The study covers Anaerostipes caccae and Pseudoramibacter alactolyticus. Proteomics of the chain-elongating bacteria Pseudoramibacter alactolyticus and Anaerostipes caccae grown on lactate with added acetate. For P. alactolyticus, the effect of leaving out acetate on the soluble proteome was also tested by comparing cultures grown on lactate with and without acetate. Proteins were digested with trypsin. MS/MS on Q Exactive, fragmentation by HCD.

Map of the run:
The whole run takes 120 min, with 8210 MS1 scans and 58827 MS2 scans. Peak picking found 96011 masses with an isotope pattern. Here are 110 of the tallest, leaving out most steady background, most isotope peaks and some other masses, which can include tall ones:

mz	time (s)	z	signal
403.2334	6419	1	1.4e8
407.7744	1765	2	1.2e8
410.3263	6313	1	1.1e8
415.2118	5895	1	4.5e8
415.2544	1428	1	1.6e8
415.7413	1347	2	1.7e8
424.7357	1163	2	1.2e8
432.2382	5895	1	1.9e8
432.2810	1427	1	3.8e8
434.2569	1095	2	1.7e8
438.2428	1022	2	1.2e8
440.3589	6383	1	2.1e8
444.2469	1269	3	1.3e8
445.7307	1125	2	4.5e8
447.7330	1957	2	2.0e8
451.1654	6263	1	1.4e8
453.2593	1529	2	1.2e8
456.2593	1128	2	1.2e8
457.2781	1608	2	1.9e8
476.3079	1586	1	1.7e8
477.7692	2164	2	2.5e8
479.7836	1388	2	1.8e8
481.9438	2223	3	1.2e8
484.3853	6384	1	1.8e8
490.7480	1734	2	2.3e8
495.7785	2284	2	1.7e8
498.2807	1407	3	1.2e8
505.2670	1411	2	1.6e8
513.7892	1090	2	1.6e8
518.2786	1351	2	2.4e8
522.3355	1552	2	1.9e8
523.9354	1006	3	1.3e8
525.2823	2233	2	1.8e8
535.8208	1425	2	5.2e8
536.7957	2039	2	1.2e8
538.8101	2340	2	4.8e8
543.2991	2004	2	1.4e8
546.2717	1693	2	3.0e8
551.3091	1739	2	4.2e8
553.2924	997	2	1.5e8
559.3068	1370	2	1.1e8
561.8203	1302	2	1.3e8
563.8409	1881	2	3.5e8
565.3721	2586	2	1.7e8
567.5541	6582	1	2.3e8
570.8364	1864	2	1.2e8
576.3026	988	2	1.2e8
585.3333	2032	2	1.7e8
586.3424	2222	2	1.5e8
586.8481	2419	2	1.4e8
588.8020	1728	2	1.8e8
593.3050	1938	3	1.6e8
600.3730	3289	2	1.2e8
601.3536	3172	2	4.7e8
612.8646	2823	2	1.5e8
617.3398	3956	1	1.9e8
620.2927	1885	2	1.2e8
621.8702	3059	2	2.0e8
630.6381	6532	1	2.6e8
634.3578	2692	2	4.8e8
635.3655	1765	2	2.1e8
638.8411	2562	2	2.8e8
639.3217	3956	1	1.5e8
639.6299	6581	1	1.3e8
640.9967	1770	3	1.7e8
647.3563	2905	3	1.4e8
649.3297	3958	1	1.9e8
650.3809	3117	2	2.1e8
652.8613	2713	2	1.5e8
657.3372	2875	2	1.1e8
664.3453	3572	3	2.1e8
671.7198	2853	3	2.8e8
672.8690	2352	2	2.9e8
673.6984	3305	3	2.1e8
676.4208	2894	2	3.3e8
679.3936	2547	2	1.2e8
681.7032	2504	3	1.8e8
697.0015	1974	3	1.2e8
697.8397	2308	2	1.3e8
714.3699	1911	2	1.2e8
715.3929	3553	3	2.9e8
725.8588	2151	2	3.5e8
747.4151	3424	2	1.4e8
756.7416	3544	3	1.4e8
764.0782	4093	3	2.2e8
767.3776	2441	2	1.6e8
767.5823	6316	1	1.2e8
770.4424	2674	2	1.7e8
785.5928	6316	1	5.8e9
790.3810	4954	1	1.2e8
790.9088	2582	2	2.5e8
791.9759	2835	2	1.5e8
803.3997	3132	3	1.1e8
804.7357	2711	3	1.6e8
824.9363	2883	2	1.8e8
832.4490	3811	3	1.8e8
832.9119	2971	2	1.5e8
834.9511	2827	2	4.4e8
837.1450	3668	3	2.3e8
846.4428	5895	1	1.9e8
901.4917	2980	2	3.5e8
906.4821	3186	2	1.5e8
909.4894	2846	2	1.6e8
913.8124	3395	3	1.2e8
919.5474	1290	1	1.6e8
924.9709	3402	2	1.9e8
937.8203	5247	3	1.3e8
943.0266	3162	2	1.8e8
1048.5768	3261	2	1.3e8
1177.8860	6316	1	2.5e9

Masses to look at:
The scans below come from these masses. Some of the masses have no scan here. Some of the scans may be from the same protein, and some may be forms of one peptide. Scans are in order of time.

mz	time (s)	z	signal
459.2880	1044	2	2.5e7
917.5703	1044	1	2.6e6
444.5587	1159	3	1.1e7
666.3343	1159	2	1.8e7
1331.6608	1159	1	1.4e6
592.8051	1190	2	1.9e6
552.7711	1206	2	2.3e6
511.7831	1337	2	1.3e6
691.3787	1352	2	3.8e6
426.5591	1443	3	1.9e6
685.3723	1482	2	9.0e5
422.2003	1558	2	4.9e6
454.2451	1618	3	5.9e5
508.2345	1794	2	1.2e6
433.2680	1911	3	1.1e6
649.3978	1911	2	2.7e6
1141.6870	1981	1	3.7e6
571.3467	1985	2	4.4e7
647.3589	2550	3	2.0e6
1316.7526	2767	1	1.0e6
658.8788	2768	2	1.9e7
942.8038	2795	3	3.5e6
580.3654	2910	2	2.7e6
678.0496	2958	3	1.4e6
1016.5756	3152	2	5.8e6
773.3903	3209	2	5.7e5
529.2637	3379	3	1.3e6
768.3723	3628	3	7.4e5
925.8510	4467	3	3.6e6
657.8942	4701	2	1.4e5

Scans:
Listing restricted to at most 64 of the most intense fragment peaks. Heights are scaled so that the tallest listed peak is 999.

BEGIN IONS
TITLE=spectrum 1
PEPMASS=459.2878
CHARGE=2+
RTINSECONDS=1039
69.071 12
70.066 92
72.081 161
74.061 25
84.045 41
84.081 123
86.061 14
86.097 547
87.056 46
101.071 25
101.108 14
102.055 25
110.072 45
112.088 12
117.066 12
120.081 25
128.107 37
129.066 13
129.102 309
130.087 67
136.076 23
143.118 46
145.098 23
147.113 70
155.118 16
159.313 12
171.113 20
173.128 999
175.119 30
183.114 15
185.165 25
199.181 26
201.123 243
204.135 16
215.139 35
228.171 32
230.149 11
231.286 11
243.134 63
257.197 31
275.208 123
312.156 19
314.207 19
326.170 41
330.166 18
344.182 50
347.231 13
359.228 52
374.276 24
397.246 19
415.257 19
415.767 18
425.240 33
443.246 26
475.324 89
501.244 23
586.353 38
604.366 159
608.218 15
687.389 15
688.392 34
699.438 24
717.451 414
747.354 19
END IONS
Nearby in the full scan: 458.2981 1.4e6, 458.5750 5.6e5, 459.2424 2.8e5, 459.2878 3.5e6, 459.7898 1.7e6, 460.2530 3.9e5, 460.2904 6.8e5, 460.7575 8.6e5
Peaks accounted for: 147.113 y1 +K, 275.208 y2 +K, 374.276 y3 +V, 475.324 y4 +T, 604.366 y5 +E, 717.451 y6 +I, 359.228 y6^2+, 415.767 y7^2+ +I, 201.123 b2 +SI, 314.207 b3 +I, 443.246 b4 +E, 129.102 y1-H2O, 130.087 y1-NH3, 257.197 y2-H2O, 586.353 y5-H2O, 699.438 y6-H2O, 183.114 b2-H2O, 425.240 b4-H2O, 173.128 a2, 415.257 a4, 215.139 internal IE-CO, 228.171 internal VK, 243.134 internal IE, 312.156 internal ETV-H2O, 326.170 internal IET-H2O, 330.166 internal ETV, 344.182 internal IET, 72.081 immonium V, 74.061 immonium T, 84.045 immonium E-H2O, 84.081 immonium K-NH3, 86.097 immonium L/I, 101.108 immonium K, 102.055 immonium E
Possible peptides:
#1 SIIETVKK 0.99
Protein: Small ribosomal subunit protein uS10 (rpsJ, B0MGT6, Anaerostipes caccae)

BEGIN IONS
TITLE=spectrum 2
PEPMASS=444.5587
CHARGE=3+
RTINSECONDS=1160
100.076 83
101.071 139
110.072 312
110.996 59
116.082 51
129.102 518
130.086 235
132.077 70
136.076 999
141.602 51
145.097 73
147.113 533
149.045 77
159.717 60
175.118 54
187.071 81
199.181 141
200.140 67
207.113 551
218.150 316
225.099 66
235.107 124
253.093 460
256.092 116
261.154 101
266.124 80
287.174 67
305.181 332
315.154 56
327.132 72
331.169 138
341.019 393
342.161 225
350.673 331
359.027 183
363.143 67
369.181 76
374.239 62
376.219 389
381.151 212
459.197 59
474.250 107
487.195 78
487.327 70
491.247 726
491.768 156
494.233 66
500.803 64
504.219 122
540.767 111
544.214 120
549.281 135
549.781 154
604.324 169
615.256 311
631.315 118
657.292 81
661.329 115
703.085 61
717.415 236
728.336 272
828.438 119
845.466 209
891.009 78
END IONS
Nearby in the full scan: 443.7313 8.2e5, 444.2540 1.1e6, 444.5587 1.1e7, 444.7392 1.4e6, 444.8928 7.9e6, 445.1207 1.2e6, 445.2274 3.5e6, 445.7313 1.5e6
Peaks accounted for: 147.113 y1 +K, 218.150 y2 +A, 305.181 y3 +S, 376.219 y4 +A, 491.247 y5 +D, 604.324 y6 +I, 717.415 y7 +L, 845.466 y8 +Q, 491.768 y9^2+ +H, 549.281 y10^2+ +D, 235.107 b2 +AY, 487.195 b4 +DH, 615.256 b5 +Q, 728.336 b6 +L, 129.102 y1-H2O, 130.086 y1-NH3, 200.140 y2-H2O, 287.174 y3-H2O, 828.438 y8-NH3, 540.767 y10-NH3^2+, 207.113 a2, 459.197 a4, 187.071 internal DA, 225.099 internal DH-CO, 253.093 internal DH, 266.124 internal HQ, 381.151 internal DHQ, 494.233 internal DHQL, 544.214 internal YDHQ, 101.071 immonium Q, 110.072 immonium H, 136.076 immonium Y, 549.781 y10^2+ isotope
Possible peptides:
#1 AYDHQLIDASAK 0.99
Protein: Small ribosomal subunit protein uS10 (rpsJ, B0MGT6, Anaerostipes caccae)

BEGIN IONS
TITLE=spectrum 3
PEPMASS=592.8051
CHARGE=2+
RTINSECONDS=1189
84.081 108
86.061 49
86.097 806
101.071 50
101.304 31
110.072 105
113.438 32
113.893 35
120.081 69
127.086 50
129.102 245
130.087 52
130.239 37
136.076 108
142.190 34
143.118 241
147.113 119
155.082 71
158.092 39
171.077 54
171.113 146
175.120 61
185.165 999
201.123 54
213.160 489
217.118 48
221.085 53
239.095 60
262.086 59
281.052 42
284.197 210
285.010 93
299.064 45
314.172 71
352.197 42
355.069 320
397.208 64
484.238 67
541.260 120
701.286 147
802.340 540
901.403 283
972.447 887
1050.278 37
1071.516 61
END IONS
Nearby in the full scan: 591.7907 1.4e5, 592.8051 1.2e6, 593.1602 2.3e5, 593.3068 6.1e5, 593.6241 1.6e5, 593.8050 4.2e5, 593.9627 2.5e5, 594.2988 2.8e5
Peaks accounted for: 147.113 y1 +K, 397.208 y3 +SY, 484.238 y4 +S, 541.260 y5 +G, 701.286 y6 +C[Carbamidomethyl], 802.340 y7 +T, 901.403 y8 +V, 972.447 y9 +A, 1071.516 y10 +V, 213.160 b2 +LV, 284.197 b3 +A, 129.102 y1-H2O, 130.087 y1-NH3, 185.165 a2, 143.118 internal VA-CO, 171.113 internal VA, 201.123 internal VT, 262.086 internal TC[Carbamidomethyl], 84.081 immonium K-NH3, 86.097 immonium L/I, 136.076 immonium Y
Possible peptides:
#1 LVAVTC[Carbamidomethyl]GSSYK 0.99
Protein: Elongation factor G (fusA, E6MHN5, Pseudoramibacter alactolyticus)

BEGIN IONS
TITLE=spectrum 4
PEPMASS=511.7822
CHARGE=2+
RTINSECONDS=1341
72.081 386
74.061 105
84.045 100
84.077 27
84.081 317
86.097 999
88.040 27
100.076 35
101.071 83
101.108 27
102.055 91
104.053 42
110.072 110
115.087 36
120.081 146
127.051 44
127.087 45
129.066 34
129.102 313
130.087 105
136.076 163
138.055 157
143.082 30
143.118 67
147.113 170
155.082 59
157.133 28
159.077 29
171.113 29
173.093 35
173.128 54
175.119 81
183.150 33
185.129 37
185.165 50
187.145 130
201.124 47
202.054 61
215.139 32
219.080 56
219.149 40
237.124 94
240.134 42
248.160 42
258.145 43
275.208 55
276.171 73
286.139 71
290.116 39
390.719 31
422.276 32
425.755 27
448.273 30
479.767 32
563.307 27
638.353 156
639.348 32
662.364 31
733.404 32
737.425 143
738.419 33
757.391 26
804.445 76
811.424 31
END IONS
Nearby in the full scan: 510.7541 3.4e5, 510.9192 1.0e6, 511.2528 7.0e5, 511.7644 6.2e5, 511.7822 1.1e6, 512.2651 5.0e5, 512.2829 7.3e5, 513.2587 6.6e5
Peaks accounted for: 147.113 y1 +K, 275.208 y2 +K, 422.276 y3 +F, 638.353 y5 +SE, 737.425 y6 +V, 425.755 y7^2+ +I, 286.139 b3 +GDI, 129.102 y1-H2O, 130.087 y1-NH3, 258.145 a3, 276.171 internal FK, 72.081 immonium V, 84.045 immonium E-H2O, 84.081 immonium K-NH3, 86.097 immonium L/I, 88.040 immonium D, 101.108 immonium K, 102.055 immonium E, 120.081 immonium F
Possible peptides:
#1 GDIVSEFKK 0.99
Protein: Six-Cys-in-45 modification radical SAM protein (ANACAC_00913, B0MBX0, Anaerostipes caccae)

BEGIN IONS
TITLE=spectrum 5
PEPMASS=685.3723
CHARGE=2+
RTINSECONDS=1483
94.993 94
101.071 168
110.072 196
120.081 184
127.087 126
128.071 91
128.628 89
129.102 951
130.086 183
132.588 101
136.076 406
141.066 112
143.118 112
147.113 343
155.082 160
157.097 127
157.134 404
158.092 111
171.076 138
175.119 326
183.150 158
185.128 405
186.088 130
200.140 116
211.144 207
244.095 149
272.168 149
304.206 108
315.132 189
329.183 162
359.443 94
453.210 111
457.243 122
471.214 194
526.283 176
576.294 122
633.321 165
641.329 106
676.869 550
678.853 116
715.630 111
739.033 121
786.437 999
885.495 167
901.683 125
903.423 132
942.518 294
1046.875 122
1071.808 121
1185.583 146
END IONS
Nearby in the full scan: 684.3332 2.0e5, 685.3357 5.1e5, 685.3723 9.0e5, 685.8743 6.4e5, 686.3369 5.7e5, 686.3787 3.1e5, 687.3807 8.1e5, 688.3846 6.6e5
Peaks accounted for: 147.113 y1 +K, 576.294 y5, 786.437 y7 +PI, 885.495 y8 +V, 942.518 y9 +G, 185.128 b2 +IA, 129.102 y1-H2O, 130.086 y1-NH3, 157.134 a2, 676.869 prec-NH3^2+, 186.088 internal GAG, 526.283 internal PISEV
Possible peptides:
#1 IADGAGVPISEVNK 0.90
Protein: Signal recognition particle protein (ffh, B0MJ59, Anaerostipes caccae)

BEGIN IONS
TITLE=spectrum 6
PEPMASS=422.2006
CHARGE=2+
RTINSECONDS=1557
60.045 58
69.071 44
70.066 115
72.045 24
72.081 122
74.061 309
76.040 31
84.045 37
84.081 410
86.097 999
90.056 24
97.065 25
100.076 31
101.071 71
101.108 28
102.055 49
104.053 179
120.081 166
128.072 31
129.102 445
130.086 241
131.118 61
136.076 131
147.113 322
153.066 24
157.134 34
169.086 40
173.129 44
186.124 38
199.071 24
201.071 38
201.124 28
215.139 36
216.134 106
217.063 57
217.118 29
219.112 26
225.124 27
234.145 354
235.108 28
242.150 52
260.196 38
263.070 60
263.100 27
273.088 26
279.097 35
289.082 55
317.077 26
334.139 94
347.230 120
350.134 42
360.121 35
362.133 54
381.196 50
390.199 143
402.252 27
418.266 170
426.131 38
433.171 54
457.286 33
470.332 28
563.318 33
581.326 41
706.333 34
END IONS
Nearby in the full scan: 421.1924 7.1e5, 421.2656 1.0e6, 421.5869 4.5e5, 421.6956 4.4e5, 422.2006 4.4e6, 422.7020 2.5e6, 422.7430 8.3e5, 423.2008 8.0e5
Peaks accounted for: 147.113 y1 +K, 260.196 y2 +L, 347.230 y3 +S, 581.326 y5 +FS, 263.070 b2 +M[Oxidation]D, 129.102 y1-H2O, 130.086 y1-NH3, 563.318 y5-H2O, 199.071 b2-CH4SO, 433.171 b4-CH4SO, 390.199 prec-CH4SO^2+, 350.134 internal DFS, 60.045 immonium S, 84.081 immonium K-NH3, 86.097 immonium L/I, 101.108 immonium K, 104.053 immonium M, 120.081 immonium F
Possible peptides:
#1 M[Oxidation]DFSSLK 0.45
Protein: Uncharacterized protein (ANACAC_01242, B0MCF1, Anaerostipes caccae), if the peptide is right

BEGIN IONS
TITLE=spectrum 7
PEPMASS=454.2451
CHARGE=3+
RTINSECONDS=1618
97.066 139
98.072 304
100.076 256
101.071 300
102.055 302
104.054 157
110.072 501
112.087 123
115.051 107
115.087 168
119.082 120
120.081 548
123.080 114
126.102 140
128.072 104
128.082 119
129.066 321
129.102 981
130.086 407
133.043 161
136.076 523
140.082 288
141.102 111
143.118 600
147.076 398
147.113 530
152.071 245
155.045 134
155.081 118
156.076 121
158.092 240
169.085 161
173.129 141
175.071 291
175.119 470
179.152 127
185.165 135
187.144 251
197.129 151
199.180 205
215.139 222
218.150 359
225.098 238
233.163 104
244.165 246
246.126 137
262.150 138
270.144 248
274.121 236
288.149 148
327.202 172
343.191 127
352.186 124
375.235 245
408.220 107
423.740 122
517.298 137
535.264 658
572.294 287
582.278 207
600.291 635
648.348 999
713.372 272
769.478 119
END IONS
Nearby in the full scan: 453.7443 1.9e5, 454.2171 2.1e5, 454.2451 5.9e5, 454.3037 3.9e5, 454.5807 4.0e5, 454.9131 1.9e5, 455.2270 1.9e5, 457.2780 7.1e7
Peaks accounted for: 175.119 y1 +R, 262.150 y2 +S, 375.235 y3 +I, 535.264 y4 +C[Carbamidomethyl], 648.348 y5 +I, 288.149 b2 +MR, 600.291 b5 +PNT, 713.372 b6 +I, 158.092 y1-NH3, 582.278 b5-H2O, 572.294 a5, 104.054 immonium M, 112.087 immonium R-NH3, 133.043 immonium C(cam)
Possible peptides:
#1 MRPNTIIC[Carbamidomethyl]ISR 0.99
Protein: Cytidylate kinase (ANACAC_00989, B0MBG8, Anaerostipes caccae)

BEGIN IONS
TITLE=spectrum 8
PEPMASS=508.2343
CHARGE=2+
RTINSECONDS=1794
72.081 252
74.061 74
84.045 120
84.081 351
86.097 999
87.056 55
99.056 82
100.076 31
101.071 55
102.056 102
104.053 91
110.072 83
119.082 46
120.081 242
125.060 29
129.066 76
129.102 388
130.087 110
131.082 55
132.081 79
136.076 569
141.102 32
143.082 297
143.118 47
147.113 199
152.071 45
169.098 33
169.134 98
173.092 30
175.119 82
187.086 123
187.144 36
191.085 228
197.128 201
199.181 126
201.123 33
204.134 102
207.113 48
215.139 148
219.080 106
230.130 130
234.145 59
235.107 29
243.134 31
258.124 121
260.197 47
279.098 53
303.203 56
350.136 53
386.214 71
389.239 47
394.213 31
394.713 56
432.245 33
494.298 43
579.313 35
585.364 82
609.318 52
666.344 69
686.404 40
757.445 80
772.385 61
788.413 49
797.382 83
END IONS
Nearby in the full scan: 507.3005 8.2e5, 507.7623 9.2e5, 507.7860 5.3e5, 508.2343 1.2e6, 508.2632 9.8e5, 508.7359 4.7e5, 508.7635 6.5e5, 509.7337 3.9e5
Peaks accounted for: 147.113 y1 +K, 204.134 y2 +G, 303.203 y3 +V, 432.245 y4 +E, 579.313 y5 +F, 666.344 y6 +S, 797.382 y7 +M, 219.080 b2 +SM, 129.102 y1-H2O, 130.087 y1-NH3, 191.085 a2, 72.081 immonium V, 84.045 immonium E-H2O, 84.081 immonium K-NH3, 102.056 immonium E, 104.053 immonium M, 120.081 immonium F
Possible peptides:
#1 SMMSFEVGK 0.99
Protein: Six-Cys-in-45 modification radical SAM protein (ANACAC_00913, B0MBX0, Anaerostipes caccae)

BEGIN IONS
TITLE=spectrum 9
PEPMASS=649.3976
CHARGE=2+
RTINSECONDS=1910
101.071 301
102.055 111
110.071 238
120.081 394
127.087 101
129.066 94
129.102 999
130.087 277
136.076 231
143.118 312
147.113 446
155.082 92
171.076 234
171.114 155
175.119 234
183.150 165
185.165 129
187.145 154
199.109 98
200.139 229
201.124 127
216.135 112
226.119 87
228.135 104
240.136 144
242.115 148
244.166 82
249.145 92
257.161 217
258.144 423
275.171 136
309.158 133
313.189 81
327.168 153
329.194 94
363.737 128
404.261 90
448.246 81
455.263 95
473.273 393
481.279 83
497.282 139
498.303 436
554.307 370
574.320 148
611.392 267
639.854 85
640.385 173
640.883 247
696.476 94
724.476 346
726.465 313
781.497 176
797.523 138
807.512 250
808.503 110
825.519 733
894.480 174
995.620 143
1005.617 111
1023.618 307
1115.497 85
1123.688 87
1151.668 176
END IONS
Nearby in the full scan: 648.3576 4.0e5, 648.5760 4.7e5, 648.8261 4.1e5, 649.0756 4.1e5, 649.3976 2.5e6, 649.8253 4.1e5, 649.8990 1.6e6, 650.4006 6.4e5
Peaks accounted for: 147.113 y1 +K, 275.171 y2 +Q, 473.273 y4 +PT, 574.320 y5 +T, 498.303 b4, 611.392 b5 +I, 724.476 b6 +I, 825.519 b7 +T, 1023.618 b9 +PT, 1151.668 b10 +Q, 129.102 y1-H2O, 130.087 y1-NH3, 257.161 y2-H2O, 258.144 y2-NH3, 455.263 y4-H2O, 481.279 b4-NH3, 807.512 b7-H2O, 404.261 b7-H2O^2+, 1005.617 b9-H2O, 696.476 a6, 797.523 a7, 995.620 a9, 1123.688 a10, 640.385 prec-H2O^2+, 640.883 prec-NH3^2+, 171.114 internal TP-CO, 199.109 internal TP, 309.158 internal PTQ-H2O, 327.168 internal PTQ, 101.071 immonium Q
Possible peptides:
#1 RLIDIITPTQK 0.99
Protein: Small ribosomal subunit protein uS10 (rpsJ, B0MGT6, Anaerostipes caccae)

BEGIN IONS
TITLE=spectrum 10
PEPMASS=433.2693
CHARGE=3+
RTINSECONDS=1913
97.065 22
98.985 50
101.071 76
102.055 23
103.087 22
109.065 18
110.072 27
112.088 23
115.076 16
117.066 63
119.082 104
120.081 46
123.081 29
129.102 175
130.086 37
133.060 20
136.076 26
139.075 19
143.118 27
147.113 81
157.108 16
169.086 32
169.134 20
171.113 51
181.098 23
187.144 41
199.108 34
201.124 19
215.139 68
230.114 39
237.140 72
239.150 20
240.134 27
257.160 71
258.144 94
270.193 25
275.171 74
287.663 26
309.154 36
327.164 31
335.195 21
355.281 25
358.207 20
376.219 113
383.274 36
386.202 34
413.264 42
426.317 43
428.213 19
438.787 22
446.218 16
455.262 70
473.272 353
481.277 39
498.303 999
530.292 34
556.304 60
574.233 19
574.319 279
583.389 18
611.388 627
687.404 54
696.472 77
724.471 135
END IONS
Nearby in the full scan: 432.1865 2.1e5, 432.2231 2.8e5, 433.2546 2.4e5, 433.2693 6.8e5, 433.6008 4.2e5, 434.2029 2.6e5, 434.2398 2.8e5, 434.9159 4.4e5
The same neutral mass as scan 9, in a different charge state and at about the same time. The peaks in common include that scan's b4, b5, b6, y1, y2, y4 and y5.
Peaks accounted for: 147.113 y1 +K, 275.171 y2 +Q, 376.219 y3 +T, 473.272 y4 +P, 237.140 y4^2+, 574.319 y5 +T, 287.663 y5^2+, 687.404 y6 +I, 270.193 b2 +RL, 383.274 b3 +I, 498.303 b4 +D, 611.388 b5 +I, 724.471 b6 +I, 413.264 b7^2+ +T, 129.102 y1-H2O, 130.086 y1-NH3, 257.160 y2-H2O, 258.144 y2-NH3, 358.207 y3-H2O, 455.262 y4-H2O, 556.304 y5-H2O, 481.277 b4-NH3, 355.281 a3, 583.389 a5, 696.472 a6, 171.113 internal TP-CO, 181.098 internal TP-H2O, 187.144 internal IT-CO, 199.108 internal TP, 215.139 internal IT, 230.114 internal TQ, 309.154 internal PTQ-H2O, 327.164 internal PTQ, 428.213 internal TPTQ, 101.071 immonium Q, 112.088 immonium R-NH3
Possible peptides:
#1 RLIDIITPTQK 0.99
Protein: Small ribosomal subunit protein uS10 (rpsJ, B0MGT6, Anaerostipes caccae)

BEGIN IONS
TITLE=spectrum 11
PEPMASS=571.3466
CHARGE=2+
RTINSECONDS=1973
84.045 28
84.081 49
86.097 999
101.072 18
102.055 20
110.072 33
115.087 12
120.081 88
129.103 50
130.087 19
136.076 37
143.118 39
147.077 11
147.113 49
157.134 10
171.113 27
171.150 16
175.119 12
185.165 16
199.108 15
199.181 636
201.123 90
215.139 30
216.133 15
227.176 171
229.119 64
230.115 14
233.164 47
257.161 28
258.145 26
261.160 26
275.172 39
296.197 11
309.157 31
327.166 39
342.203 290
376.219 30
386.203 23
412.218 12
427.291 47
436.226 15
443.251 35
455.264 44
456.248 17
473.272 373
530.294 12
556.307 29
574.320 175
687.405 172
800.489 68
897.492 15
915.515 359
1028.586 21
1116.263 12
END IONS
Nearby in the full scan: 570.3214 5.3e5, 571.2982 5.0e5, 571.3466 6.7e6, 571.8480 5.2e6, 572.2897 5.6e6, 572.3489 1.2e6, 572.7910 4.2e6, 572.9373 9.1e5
Compared with scan 9, this peptide measures about 156.10 Da lighter. Recurring here: scan 9's y1, y2, y4 and y5. Moved by the same mass: scan 9's b4 to 342.203 (b3 here).
Peaks accounted for: 147.113 y1 +K, 275.172 y2 +Q, 376.219 y3 +T, 473.272 y4 +P, 574.320 y5 +T, 687.405 y6 +I, 800.489 y7 +I, 915.515 y8 +D, 227.176 b2 +LI, 342.203 b3 +D, 129.103 y1-H2O, 130.087 y1-NH3, 257.161 y2-H2O, 258.145 y2-NH3, 455.264 y4-H2O, 456.248 y4-NH3, 556.307 y5-H2O, 199.181 a2, 171.113 internal TP-CO, 199.108 internal TP, 201.123 internal ID-CO, 215.139 internal IT, 229.119 internal ID, 230.115 internal TQ, 309.157 internal PTQ-H2O, 327.166 internal PTQ, 443.251 internal DIIT, 84.045 immonium Q-NH3, 84.081 immonium K-NH3, 86.097 immonium L/I, 101.072 immonium Q
Possible peptides:
#1 LIDIITPTQK 0.99
Protein: Small ribosomal subunit protein uS10 (rpsJ, B0MGT6, Anaerostipes caccae)

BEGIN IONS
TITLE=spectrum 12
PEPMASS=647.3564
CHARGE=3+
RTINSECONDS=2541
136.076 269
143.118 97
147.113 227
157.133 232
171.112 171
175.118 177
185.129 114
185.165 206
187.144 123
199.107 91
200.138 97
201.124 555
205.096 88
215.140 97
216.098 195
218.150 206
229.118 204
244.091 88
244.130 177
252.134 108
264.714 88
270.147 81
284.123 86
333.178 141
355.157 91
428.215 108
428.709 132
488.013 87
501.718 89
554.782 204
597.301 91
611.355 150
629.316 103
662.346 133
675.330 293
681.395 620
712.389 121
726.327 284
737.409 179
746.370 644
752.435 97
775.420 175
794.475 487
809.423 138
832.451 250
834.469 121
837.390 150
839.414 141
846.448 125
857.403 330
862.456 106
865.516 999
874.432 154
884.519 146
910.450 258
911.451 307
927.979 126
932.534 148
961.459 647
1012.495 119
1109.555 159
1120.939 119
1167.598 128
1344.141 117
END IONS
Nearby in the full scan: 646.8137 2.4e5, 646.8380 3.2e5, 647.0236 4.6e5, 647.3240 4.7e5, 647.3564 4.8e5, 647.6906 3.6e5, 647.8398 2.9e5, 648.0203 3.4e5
Peaks accounted for: -
Possible peptides: not identified

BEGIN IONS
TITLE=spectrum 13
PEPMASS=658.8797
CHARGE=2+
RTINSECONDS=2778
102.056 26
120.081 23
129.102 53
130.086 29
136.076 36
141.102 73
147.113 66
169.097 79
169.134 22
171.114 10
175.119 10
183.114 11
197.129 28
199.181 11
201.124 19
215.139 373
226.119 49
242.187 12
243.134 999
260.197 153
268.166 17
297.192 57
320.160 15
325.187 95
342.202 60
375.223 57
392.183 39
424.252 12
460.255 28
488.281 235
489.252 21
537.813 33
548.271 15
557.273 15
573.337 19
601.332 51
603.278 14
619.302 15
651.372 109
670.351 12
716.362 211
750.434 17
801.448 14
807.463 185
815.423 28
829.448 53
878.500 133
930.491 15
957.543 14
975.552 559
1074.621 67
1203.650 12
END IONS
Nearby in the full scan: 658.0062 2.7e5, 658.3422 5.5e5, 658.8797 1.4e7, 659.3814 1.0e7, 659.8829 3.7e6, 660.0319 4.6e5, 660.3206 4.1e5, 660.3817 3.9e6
Peaks accounted for: 147.113 y1 +K, 260.197 y2 +I, 375.223 y3 +D, 651.372 y5 +YI, 750.434 y6 +V, 807.463 y7 +G, 878.500 y8 +A, 975.552 y9 +P, 488.281 y9^2+, 1074.621 y10 +V, 537.813 y10^2+, 243.134 b2 +LE, 342.202 b3 +V, 829.448 b8, 129.102 y1-H2O, 130.086 y1-NH3, 242.187 y2-H2O, 957.543 y9-H2O, 215.139 a2, 801.448 a8, 141.102 internal PA-CO, 169.097 internal PA, 169.134 internal VP-CO, 197.129 internal VP, 226.119 internal PAG, 268.166 internal VPA, 320.160 internal GVY, 325.187 internal VPAG, 392.183 internal YID, 601.332 internal PAGVYI, 102.056 immonium E, 136.076 immonium Y
Possible peptides:
#1 LEVPAGVYIDIK 0.99
Protein: Small ribosomal subunit protein uS10 (rpsJ, B0MGT6, Anaerostipes caccae)

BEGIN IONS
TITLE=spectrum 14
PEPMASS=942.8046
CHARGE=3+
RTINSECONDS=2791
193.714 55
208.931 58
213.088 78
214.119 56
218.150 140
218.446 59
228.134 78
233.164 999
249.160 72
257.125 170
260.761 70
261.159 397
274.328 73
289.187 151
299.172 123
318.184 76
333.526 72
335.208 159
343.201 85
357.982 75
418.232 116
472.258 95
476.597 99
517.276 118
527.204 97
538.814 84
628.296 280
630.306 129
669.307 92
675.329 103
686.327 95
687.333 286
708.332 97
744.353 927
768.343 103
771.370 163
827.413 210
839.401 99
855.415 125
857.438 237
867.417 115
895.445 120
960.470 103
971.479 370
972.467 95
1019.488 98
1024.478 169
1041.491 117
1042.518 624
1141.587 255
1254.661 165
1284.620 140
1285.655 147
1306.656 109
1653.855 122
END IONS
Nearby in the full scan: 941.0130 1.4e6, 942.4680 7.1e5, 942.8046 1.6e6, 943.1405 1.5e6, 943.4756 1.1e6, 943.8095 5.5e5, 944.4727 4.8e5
Peaks accounted for: -
Possible peptides: unidentified

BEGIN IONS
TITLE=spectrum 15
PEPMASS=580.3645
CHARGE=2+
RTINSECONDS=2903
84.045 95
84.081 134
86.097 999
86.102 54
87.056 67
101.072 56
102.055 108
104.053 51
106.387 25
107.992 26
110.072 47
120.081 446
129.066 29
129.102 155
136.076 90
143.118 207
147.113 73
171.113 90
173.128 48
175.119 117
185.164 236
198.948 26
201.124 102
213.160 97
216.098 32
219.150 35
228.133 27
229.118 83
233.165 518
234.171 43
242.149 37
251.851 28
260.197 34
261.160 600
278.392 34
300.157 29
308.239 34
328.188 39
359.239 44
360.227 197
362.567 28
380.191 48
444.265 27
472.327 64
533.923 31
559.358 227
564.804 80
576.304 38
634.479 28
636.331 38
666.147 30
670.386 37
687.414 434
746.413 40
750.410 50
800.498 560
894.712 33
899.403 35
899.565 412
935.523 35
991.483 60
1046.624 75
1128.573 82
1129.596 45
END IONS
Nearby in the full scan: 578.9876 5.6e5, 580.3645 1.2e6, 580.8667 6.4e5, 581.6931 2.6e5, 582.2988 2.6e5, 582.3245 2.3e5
Peaks accounted for: 175.119 y1 +R, 359.239 y3 +AI, 472.327 y4 +I, 559.358 y5 +S, 687.414 y6 +Q, 800.498 y7 +I, 899.565 y8 +V, 1046.624 y9 +F, 261.160 b2 +LF, 360.227 b3 +V, 670.386 b6-H2O, 233.165 a2, 173.128 internal SI-CO, 185.164 internal VI-CO, 201.124 internal SI, 213.160 internal VI, 216.098 internal QS, 242.149 internal IQ, 84.045 immonium Q-NH3, 86.097 immonium L/I, 101.072 immonium Q, 120.081 immonium F
Possible peptides:
#1 LFVIQSIAIR 0.99
Protein: Cytidylate kinase (ANACAC_00989, B0MBG8, Anaerostipes caccae)

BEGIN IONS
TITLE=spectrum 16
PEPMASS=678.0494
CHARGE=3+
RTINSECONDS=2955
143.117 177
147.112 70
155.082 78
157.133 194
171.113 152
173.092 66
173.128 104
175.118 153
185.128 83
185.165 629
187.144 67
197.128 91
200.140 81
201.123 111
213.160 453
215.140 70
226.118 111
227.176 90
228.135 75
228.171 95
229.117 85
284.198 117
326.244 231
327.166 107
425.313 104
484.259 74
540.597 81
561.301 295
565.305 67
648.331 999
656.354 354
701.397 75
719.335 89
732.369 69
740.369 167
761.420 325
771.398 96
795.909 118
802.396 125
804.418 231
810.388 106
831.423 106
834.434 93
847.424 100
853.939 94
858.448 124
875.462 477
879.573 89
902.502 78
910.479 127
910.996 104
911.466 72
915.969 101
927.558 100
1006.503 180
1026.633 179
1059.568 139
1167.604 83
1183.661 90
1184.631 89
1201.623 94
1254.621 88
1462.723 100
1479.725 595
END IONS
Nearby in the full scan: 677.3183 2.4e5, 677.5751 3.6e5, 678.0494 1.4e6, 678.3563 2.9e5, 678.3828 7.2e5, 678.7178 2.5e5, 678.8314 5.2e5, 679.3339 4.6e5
Peaks accounted for: 175.118 y1 +R, 561.301 y5, 648.331 y6 +S, 761.420 y7 +L, 875.462 y8 +N, 1006.503 y9 +M, 1254.621 y11 +TF, 1479.725 y13 +PQ, 740.369 y13^2+, 804.418 y14^2+ +K, 853.939 y15^2+ +V, 910.479 y16^2+ +L, 213.160 b2 +VL, 326.244 b3 +L, 425.313 b4 +V, 879.573 b8, 1026.633 b9 +F, 858.448 y8-NH3, 1462.723 y13-NH3, 795.909 y14-NH3^2+, 185.165 a2, 173.128 internal LS-CO, 200.140 internal NL-CO, 201.123 internal LS, 226.118 internal PQ, 227.176 internal LL, 228.135 internal NL, 228.171 internal VK, 327.166 internal PQT
Possible peptides:
#1 VLLVKPQTFMNLSGESLR 0.99
Protein: Peptidyl-tRNA hydrolase (pth, B0MFR5, Anaerostipes caccae)

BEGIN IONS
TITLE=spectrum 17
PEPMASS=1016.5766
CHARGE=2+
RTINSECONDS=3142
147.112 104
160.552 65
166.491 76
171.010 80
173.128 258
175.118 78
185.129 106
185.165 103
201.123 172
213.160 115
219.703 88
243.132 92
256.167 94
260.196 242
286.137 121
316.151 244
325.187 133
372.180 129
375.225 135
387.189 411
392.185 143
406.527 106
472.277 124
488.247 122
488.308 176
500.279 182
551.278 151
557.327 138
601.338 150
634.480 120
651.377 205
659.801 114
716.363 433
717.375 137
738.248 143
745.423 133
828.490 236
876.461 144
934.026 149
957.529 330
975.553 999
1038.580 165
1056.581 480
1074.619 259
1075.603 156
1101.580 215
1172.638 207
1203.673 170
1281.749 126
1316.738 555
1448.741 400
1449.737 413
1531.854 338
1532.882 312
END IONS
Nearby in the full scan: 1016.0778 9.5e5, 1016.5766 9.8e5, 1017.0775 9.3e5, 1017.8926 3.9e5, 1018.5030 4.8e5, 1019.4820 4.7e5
Peaks accounted for: 147.112 y1 +K, 260.196 y2 +I, 375.225 y3 +D, 488.308 y4 +I, 651.377 y5 +Y, 975.553 y9, 1074.619 y10 +V, 1203.673 y11 +E, 1316.738 y12 +L, 1531.854 y14 +SK, 201.123 b2 +TV, 316.151 b3 +D, 387.189 b4 +A, 500.279 b5 +L, 828.490 b8 +SKL, 957.529 b9 +E, 1056.581 b10 +V, 1038.580 b10-H2O, 934.026 b18-H2O^2+, 173.128 a2, 472.277 a5, 185.129 internal AL, 243.132 internal LE, 325.187 internal VPAG, 392.185 internal YID, 601.338 internal PAGVYI
Possible peptides:
#1 TVDALSKLEVPAGVYIDIK isolated at M+1 0.99
Protein: Small ribosomal subunit protein uS10 (rpsJ, B0MGT6, Anaerostipes caccae)

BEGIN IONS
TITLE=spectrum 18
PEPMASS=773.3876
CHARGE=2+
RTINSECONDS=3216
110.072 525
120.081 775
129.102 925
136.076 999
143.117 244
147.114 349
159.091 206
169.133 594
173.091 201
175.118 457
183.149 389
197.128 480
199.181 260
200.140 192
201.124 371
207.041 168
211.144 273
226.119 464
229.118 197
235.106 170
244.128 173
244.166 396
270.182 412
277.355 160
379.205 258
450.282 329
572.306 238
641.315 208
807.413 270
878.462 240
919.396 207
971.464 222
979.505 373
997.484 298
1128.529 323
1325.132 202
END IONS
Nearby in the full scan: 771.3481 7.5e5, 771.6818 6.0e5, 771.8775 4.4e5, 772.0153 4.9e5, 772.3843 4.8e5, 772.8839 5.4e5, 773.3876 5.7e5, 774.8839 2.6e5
Peaks accounted for: -
Possible peptides: unidentified

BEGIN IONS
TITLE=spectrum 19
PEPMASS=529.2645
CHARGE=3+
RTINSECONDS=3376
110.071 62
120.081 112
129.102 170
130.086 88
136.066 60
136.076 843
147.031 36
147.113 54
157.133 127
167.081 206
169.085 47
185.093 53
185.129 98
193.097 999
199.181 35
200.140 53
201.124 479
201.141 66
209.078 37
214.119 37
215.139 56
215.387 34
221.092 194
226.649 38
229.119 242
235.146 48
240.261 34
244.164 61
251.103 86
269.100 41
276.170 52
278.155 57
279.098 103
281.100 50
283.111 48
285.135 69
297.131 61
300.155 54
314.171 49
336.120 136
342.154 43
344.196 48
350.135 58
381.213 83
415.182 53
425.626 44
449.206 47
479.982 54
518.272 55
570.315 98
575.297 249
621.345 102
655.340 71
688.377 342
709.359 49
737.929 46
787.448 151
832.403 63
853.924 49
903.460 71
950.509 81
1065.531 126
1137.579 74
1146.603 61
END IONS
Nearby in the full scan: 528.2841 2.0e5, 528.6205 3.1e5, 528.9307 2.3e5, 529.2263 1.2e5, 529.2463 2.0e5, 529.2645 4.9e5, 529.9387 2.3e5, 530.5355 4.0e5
Peaks accounted for: 147.113 y1 +K, 381.213 y3 +FS, 518.272 y4 +H, 575.297 y5 +G, 688.377 y6 +L, 787.448 y7 +V, 950.509 y8 +Y, 1065.531 y9 +D, 221.092 b2 +GY, 336.120 b3 +D, 449.206 b4 +L, 129.102 y1-H2O, 130.086 y1-NH3, 193.097 a2, 157.133 internal LA-CO, 185.129 internal LA, 201.124 internal DL-CO, 229.119 internal DL, 251.103 internal YD-CO, 279.098 internal YD, 285.135 internal HF, 300.155 internal DLA, 342.154 internal GHF, 350.135 internal ADY, 415.182 internal DLAD, 110.071 immonium H, 120.081 immonium F, 136.076 immonium Y
Possible peptides:
#1 GYDLADYVLGHFSK isolated at M+1 0.99
Protein: Peptidyl-tRNA hydrolase (pth, B0MFR5, Anaerostipes caccae)

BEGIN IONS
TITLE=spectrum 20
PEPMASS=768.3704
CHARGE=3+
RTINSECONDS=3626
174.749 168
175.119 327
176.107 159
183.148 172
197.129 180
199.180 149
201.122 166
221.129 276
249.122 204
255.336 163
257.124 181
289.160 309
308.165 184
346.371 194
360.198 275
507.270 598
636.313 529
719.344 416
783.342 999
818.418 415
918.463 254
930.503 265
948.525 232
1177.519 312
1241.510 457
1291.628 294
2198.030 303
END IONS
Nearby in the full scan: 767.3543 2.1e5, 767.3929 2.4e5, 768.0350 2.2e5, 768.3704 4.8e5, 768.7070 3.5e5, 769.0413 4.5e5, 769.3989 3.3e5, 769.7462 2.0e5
Peaks accounted for: 175.119 y1 +R, 289.160 y2 +N, 360.198 y3 +A, 507.270 y4 +F, 636.313 y5 +E, 783.342 y6 +M[Oxidation], 1241.510 y10, 249.122 b2 +FT, 1291.628 b12, 719.344 y6-CH4SO, 818.418 y7-CH4SO, 930.503 b9-H2O, 221.129 a2
Possible peptides:
#1 FTLTTN[Deamidated]GVLLDDEVM[Oxidation]EFANR isolated at M+1 0.90
Protein: Six-Cys-in-45 modification radical SAM protein (ANACAC_00913, B0MBX0, Anaerostipes caccae)

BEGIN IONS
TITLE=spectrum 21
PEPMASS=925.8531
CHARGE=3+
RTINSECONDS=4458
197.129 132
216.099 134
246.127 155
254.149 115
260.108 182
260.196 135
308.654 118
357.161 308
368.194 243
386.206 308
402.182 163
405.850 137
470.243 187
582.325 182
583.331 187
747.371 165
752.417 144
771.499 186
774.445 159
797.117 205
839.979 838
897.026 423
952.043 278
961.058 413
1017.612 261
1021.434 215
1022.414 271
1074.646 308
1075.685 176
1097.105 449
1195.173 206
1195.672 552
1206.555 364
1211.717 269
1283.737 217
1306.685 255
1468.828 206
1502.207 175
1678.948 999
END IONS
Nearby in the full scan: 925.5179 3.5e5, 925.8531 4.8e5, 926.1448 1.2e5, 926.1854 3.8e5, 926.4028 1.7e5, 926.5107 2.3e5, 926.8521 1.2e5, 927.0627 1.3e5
Peaks accounted for: 260.196 y2 +IK, 771.499 y7, 1074.646 y10 +GFV, 1211.717 y11 +H, 1468.828 y14 +GAE, 1678.948 y16 +PI, 839.979 y16^2+, 1097.105 y20^2+, 1195.173 y22^2+ +PV, 386.206 b4, 582.325 b6 +PV, 952.043 y18-NH3^2+, 254.149 b3-H2O, 368.194 b4-H2O, 197.129 internal PV, 216.099 internal TN, 260.108 internal VC[Carbamidomethyl], 357.161 internal PVC[Carbamidomethyl], 402.182 internal C[Carbamidomethyl]IQ, 470.243 internal PVC[Carbamidomethyl]I, 583.331 b6 isotope, 1195.672 y22^2+ isotope
Possible peptides:
#1 LGTNPVC[Carbamidomethyl]IQLPIGAEHGFVGIIDLIK isolated at M+1 0.90
Protein: Elongation factor G (fusA, E6MHN5, Pseudoramibacter alactolyticus)

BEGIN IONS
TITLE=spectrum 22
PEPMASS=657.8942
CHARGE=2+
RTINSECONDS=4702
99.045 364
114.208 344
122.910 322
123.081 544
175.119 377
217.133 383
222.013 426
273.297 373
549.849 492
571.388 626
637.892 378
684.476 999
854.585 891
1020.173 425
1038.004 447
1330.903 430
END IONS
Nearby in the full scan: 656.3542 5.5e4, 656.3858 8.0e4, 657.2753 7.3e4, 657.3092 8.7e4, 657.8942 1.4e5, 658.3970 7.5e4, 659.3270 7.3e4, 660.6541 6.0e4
Peaks accounted for: 175.119 y1 +R, 571.388 y5, 684.476 y6 +L, 854.585 y8 +GI, 549.849 y10^2+ +PF
Possible peptides:
#1 ESPFGILALLVR 0.90
Protein: DNA polymerase III subunit delta (holA, B0MCH0, Anaerostipes caccae)

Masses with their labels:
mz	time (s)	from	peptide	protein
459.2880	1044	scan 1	SIIETVKK	rpsJ
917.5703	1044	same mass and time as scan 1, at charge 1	SIIETVKK	rpsJ
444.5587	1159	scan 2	AYDHQLIDASAK	rpsJ
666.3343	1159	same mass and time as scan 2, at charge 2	AYDHQLIDASAK	rpsJ
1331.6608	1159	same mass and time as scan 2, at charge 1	AYDHQLIDASAK	rpsJ
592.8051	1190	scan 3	LVAVTC[Carbamidomethyl]GSSYK	fusA
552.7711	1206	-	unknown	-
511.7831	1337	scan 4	GDIVSEFKK	Six-Cys-in-45 modification radical SAM protein (B0MBX0)
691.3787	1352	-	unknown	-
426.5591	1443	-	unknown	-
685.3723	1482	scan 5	IADGAGVPISEVNK	ffh
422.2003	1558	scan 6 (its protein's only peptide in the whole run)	M[Oxidation]DFSSLK (only a guess)	Uncharacterized protein (B0MCF1), if the peptide is right (rests on one peptide)
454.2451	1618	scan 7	MRPNTIIC[Carbamidomethyl]ISR	Cytidylate kinase (B0MBG8)
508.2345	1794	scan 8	SMMSFEVGK	Six-Cys-in-45 modification radical SAM protein (B0MBX0)
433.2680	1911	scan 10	RLIDIITPTQK	rpsJ
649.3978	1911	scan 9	RLIDIITPTQK	rpsJ
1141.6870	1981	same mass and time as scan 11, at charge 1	LIDIITPTQK	rpsJ
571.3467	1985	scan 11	LIDIITPTQK	rpsJ
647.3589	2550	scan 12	unknown	-
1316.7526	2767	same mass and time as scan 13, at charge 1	LEVPAGVYIDIK	rpsJ
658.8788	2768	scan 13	LEVPAGVYIDIK	rpsJ
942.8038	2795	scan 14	unknown	-
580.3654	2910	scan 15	LFVIQSIAIR	Cytidylate kinase (B0MBG8)
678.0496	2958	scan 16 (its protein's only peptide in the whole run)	VLLVKPQTFMNLSGESLR	pth (rests on one peptide)
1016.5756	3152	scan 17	TVDALSKLEVPAGVYIDIK isolated at M+1	rpsJ
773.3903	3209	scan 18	unknown	-
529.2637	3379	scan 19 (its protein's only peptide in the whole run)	GYDLADYVLGHFSK isolated at M+1	pth (rests on one peptide)
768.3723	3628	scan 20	FTLTTN[Deamidated]GVLLDDEVM[Oxidation]EFANR isolated at M+1	Six-Cys-in-45 modification radical SAM protein (B0MBX0)
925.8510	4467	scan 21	LGTNPVC[Carbamidomethyl]IQLPIGAEHGFVGIIDLIK isolated at M+1	fusA
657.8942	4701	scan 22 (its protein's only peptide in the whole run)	ESPFGILALLVR	holA (rests on one peptide)

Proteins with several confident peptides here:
- Scans 1, 2, 9, 10, 11, 13 and 17: 6 peptides of Small ribosomal subunit protein uS10 (rpsJ, B0MGT6, Anaerostipes caccae). These scans cover residues 7-26 and 67-96 of its 100 residues.
- Scans 3 and 21: 2 peptides of Elongation factor G (fusA, E6MHN5, Pseudoramibacter alactolyticus). These scans cover residues 155-180 and 253-263 of its 691 residues.
- Scans 4, 8 and 20: 3 peptides of Six-Cys-in-45 modification radical SAM protein (ANACAC_00913, B0MBX0, Anaerostipes caccae). These scans cover residues 110-118, 170-189 and 370-378 of its 442 residues.
- Scans 7 and 15: 2 peptides of Cytidylate kinase (ANACAC_00989, B0MBG8, Anaerostipes caccae). These scans cover residues 1-11 and 87-96 of its 202 residues.
- Scans 16 and 19: 2 peptides of Peptidyl-tRNA hydrolase (pth, B0MFR5, Anaerostipes caccae). These scans cover residues 56-73 and 139-152 of its 190 residues.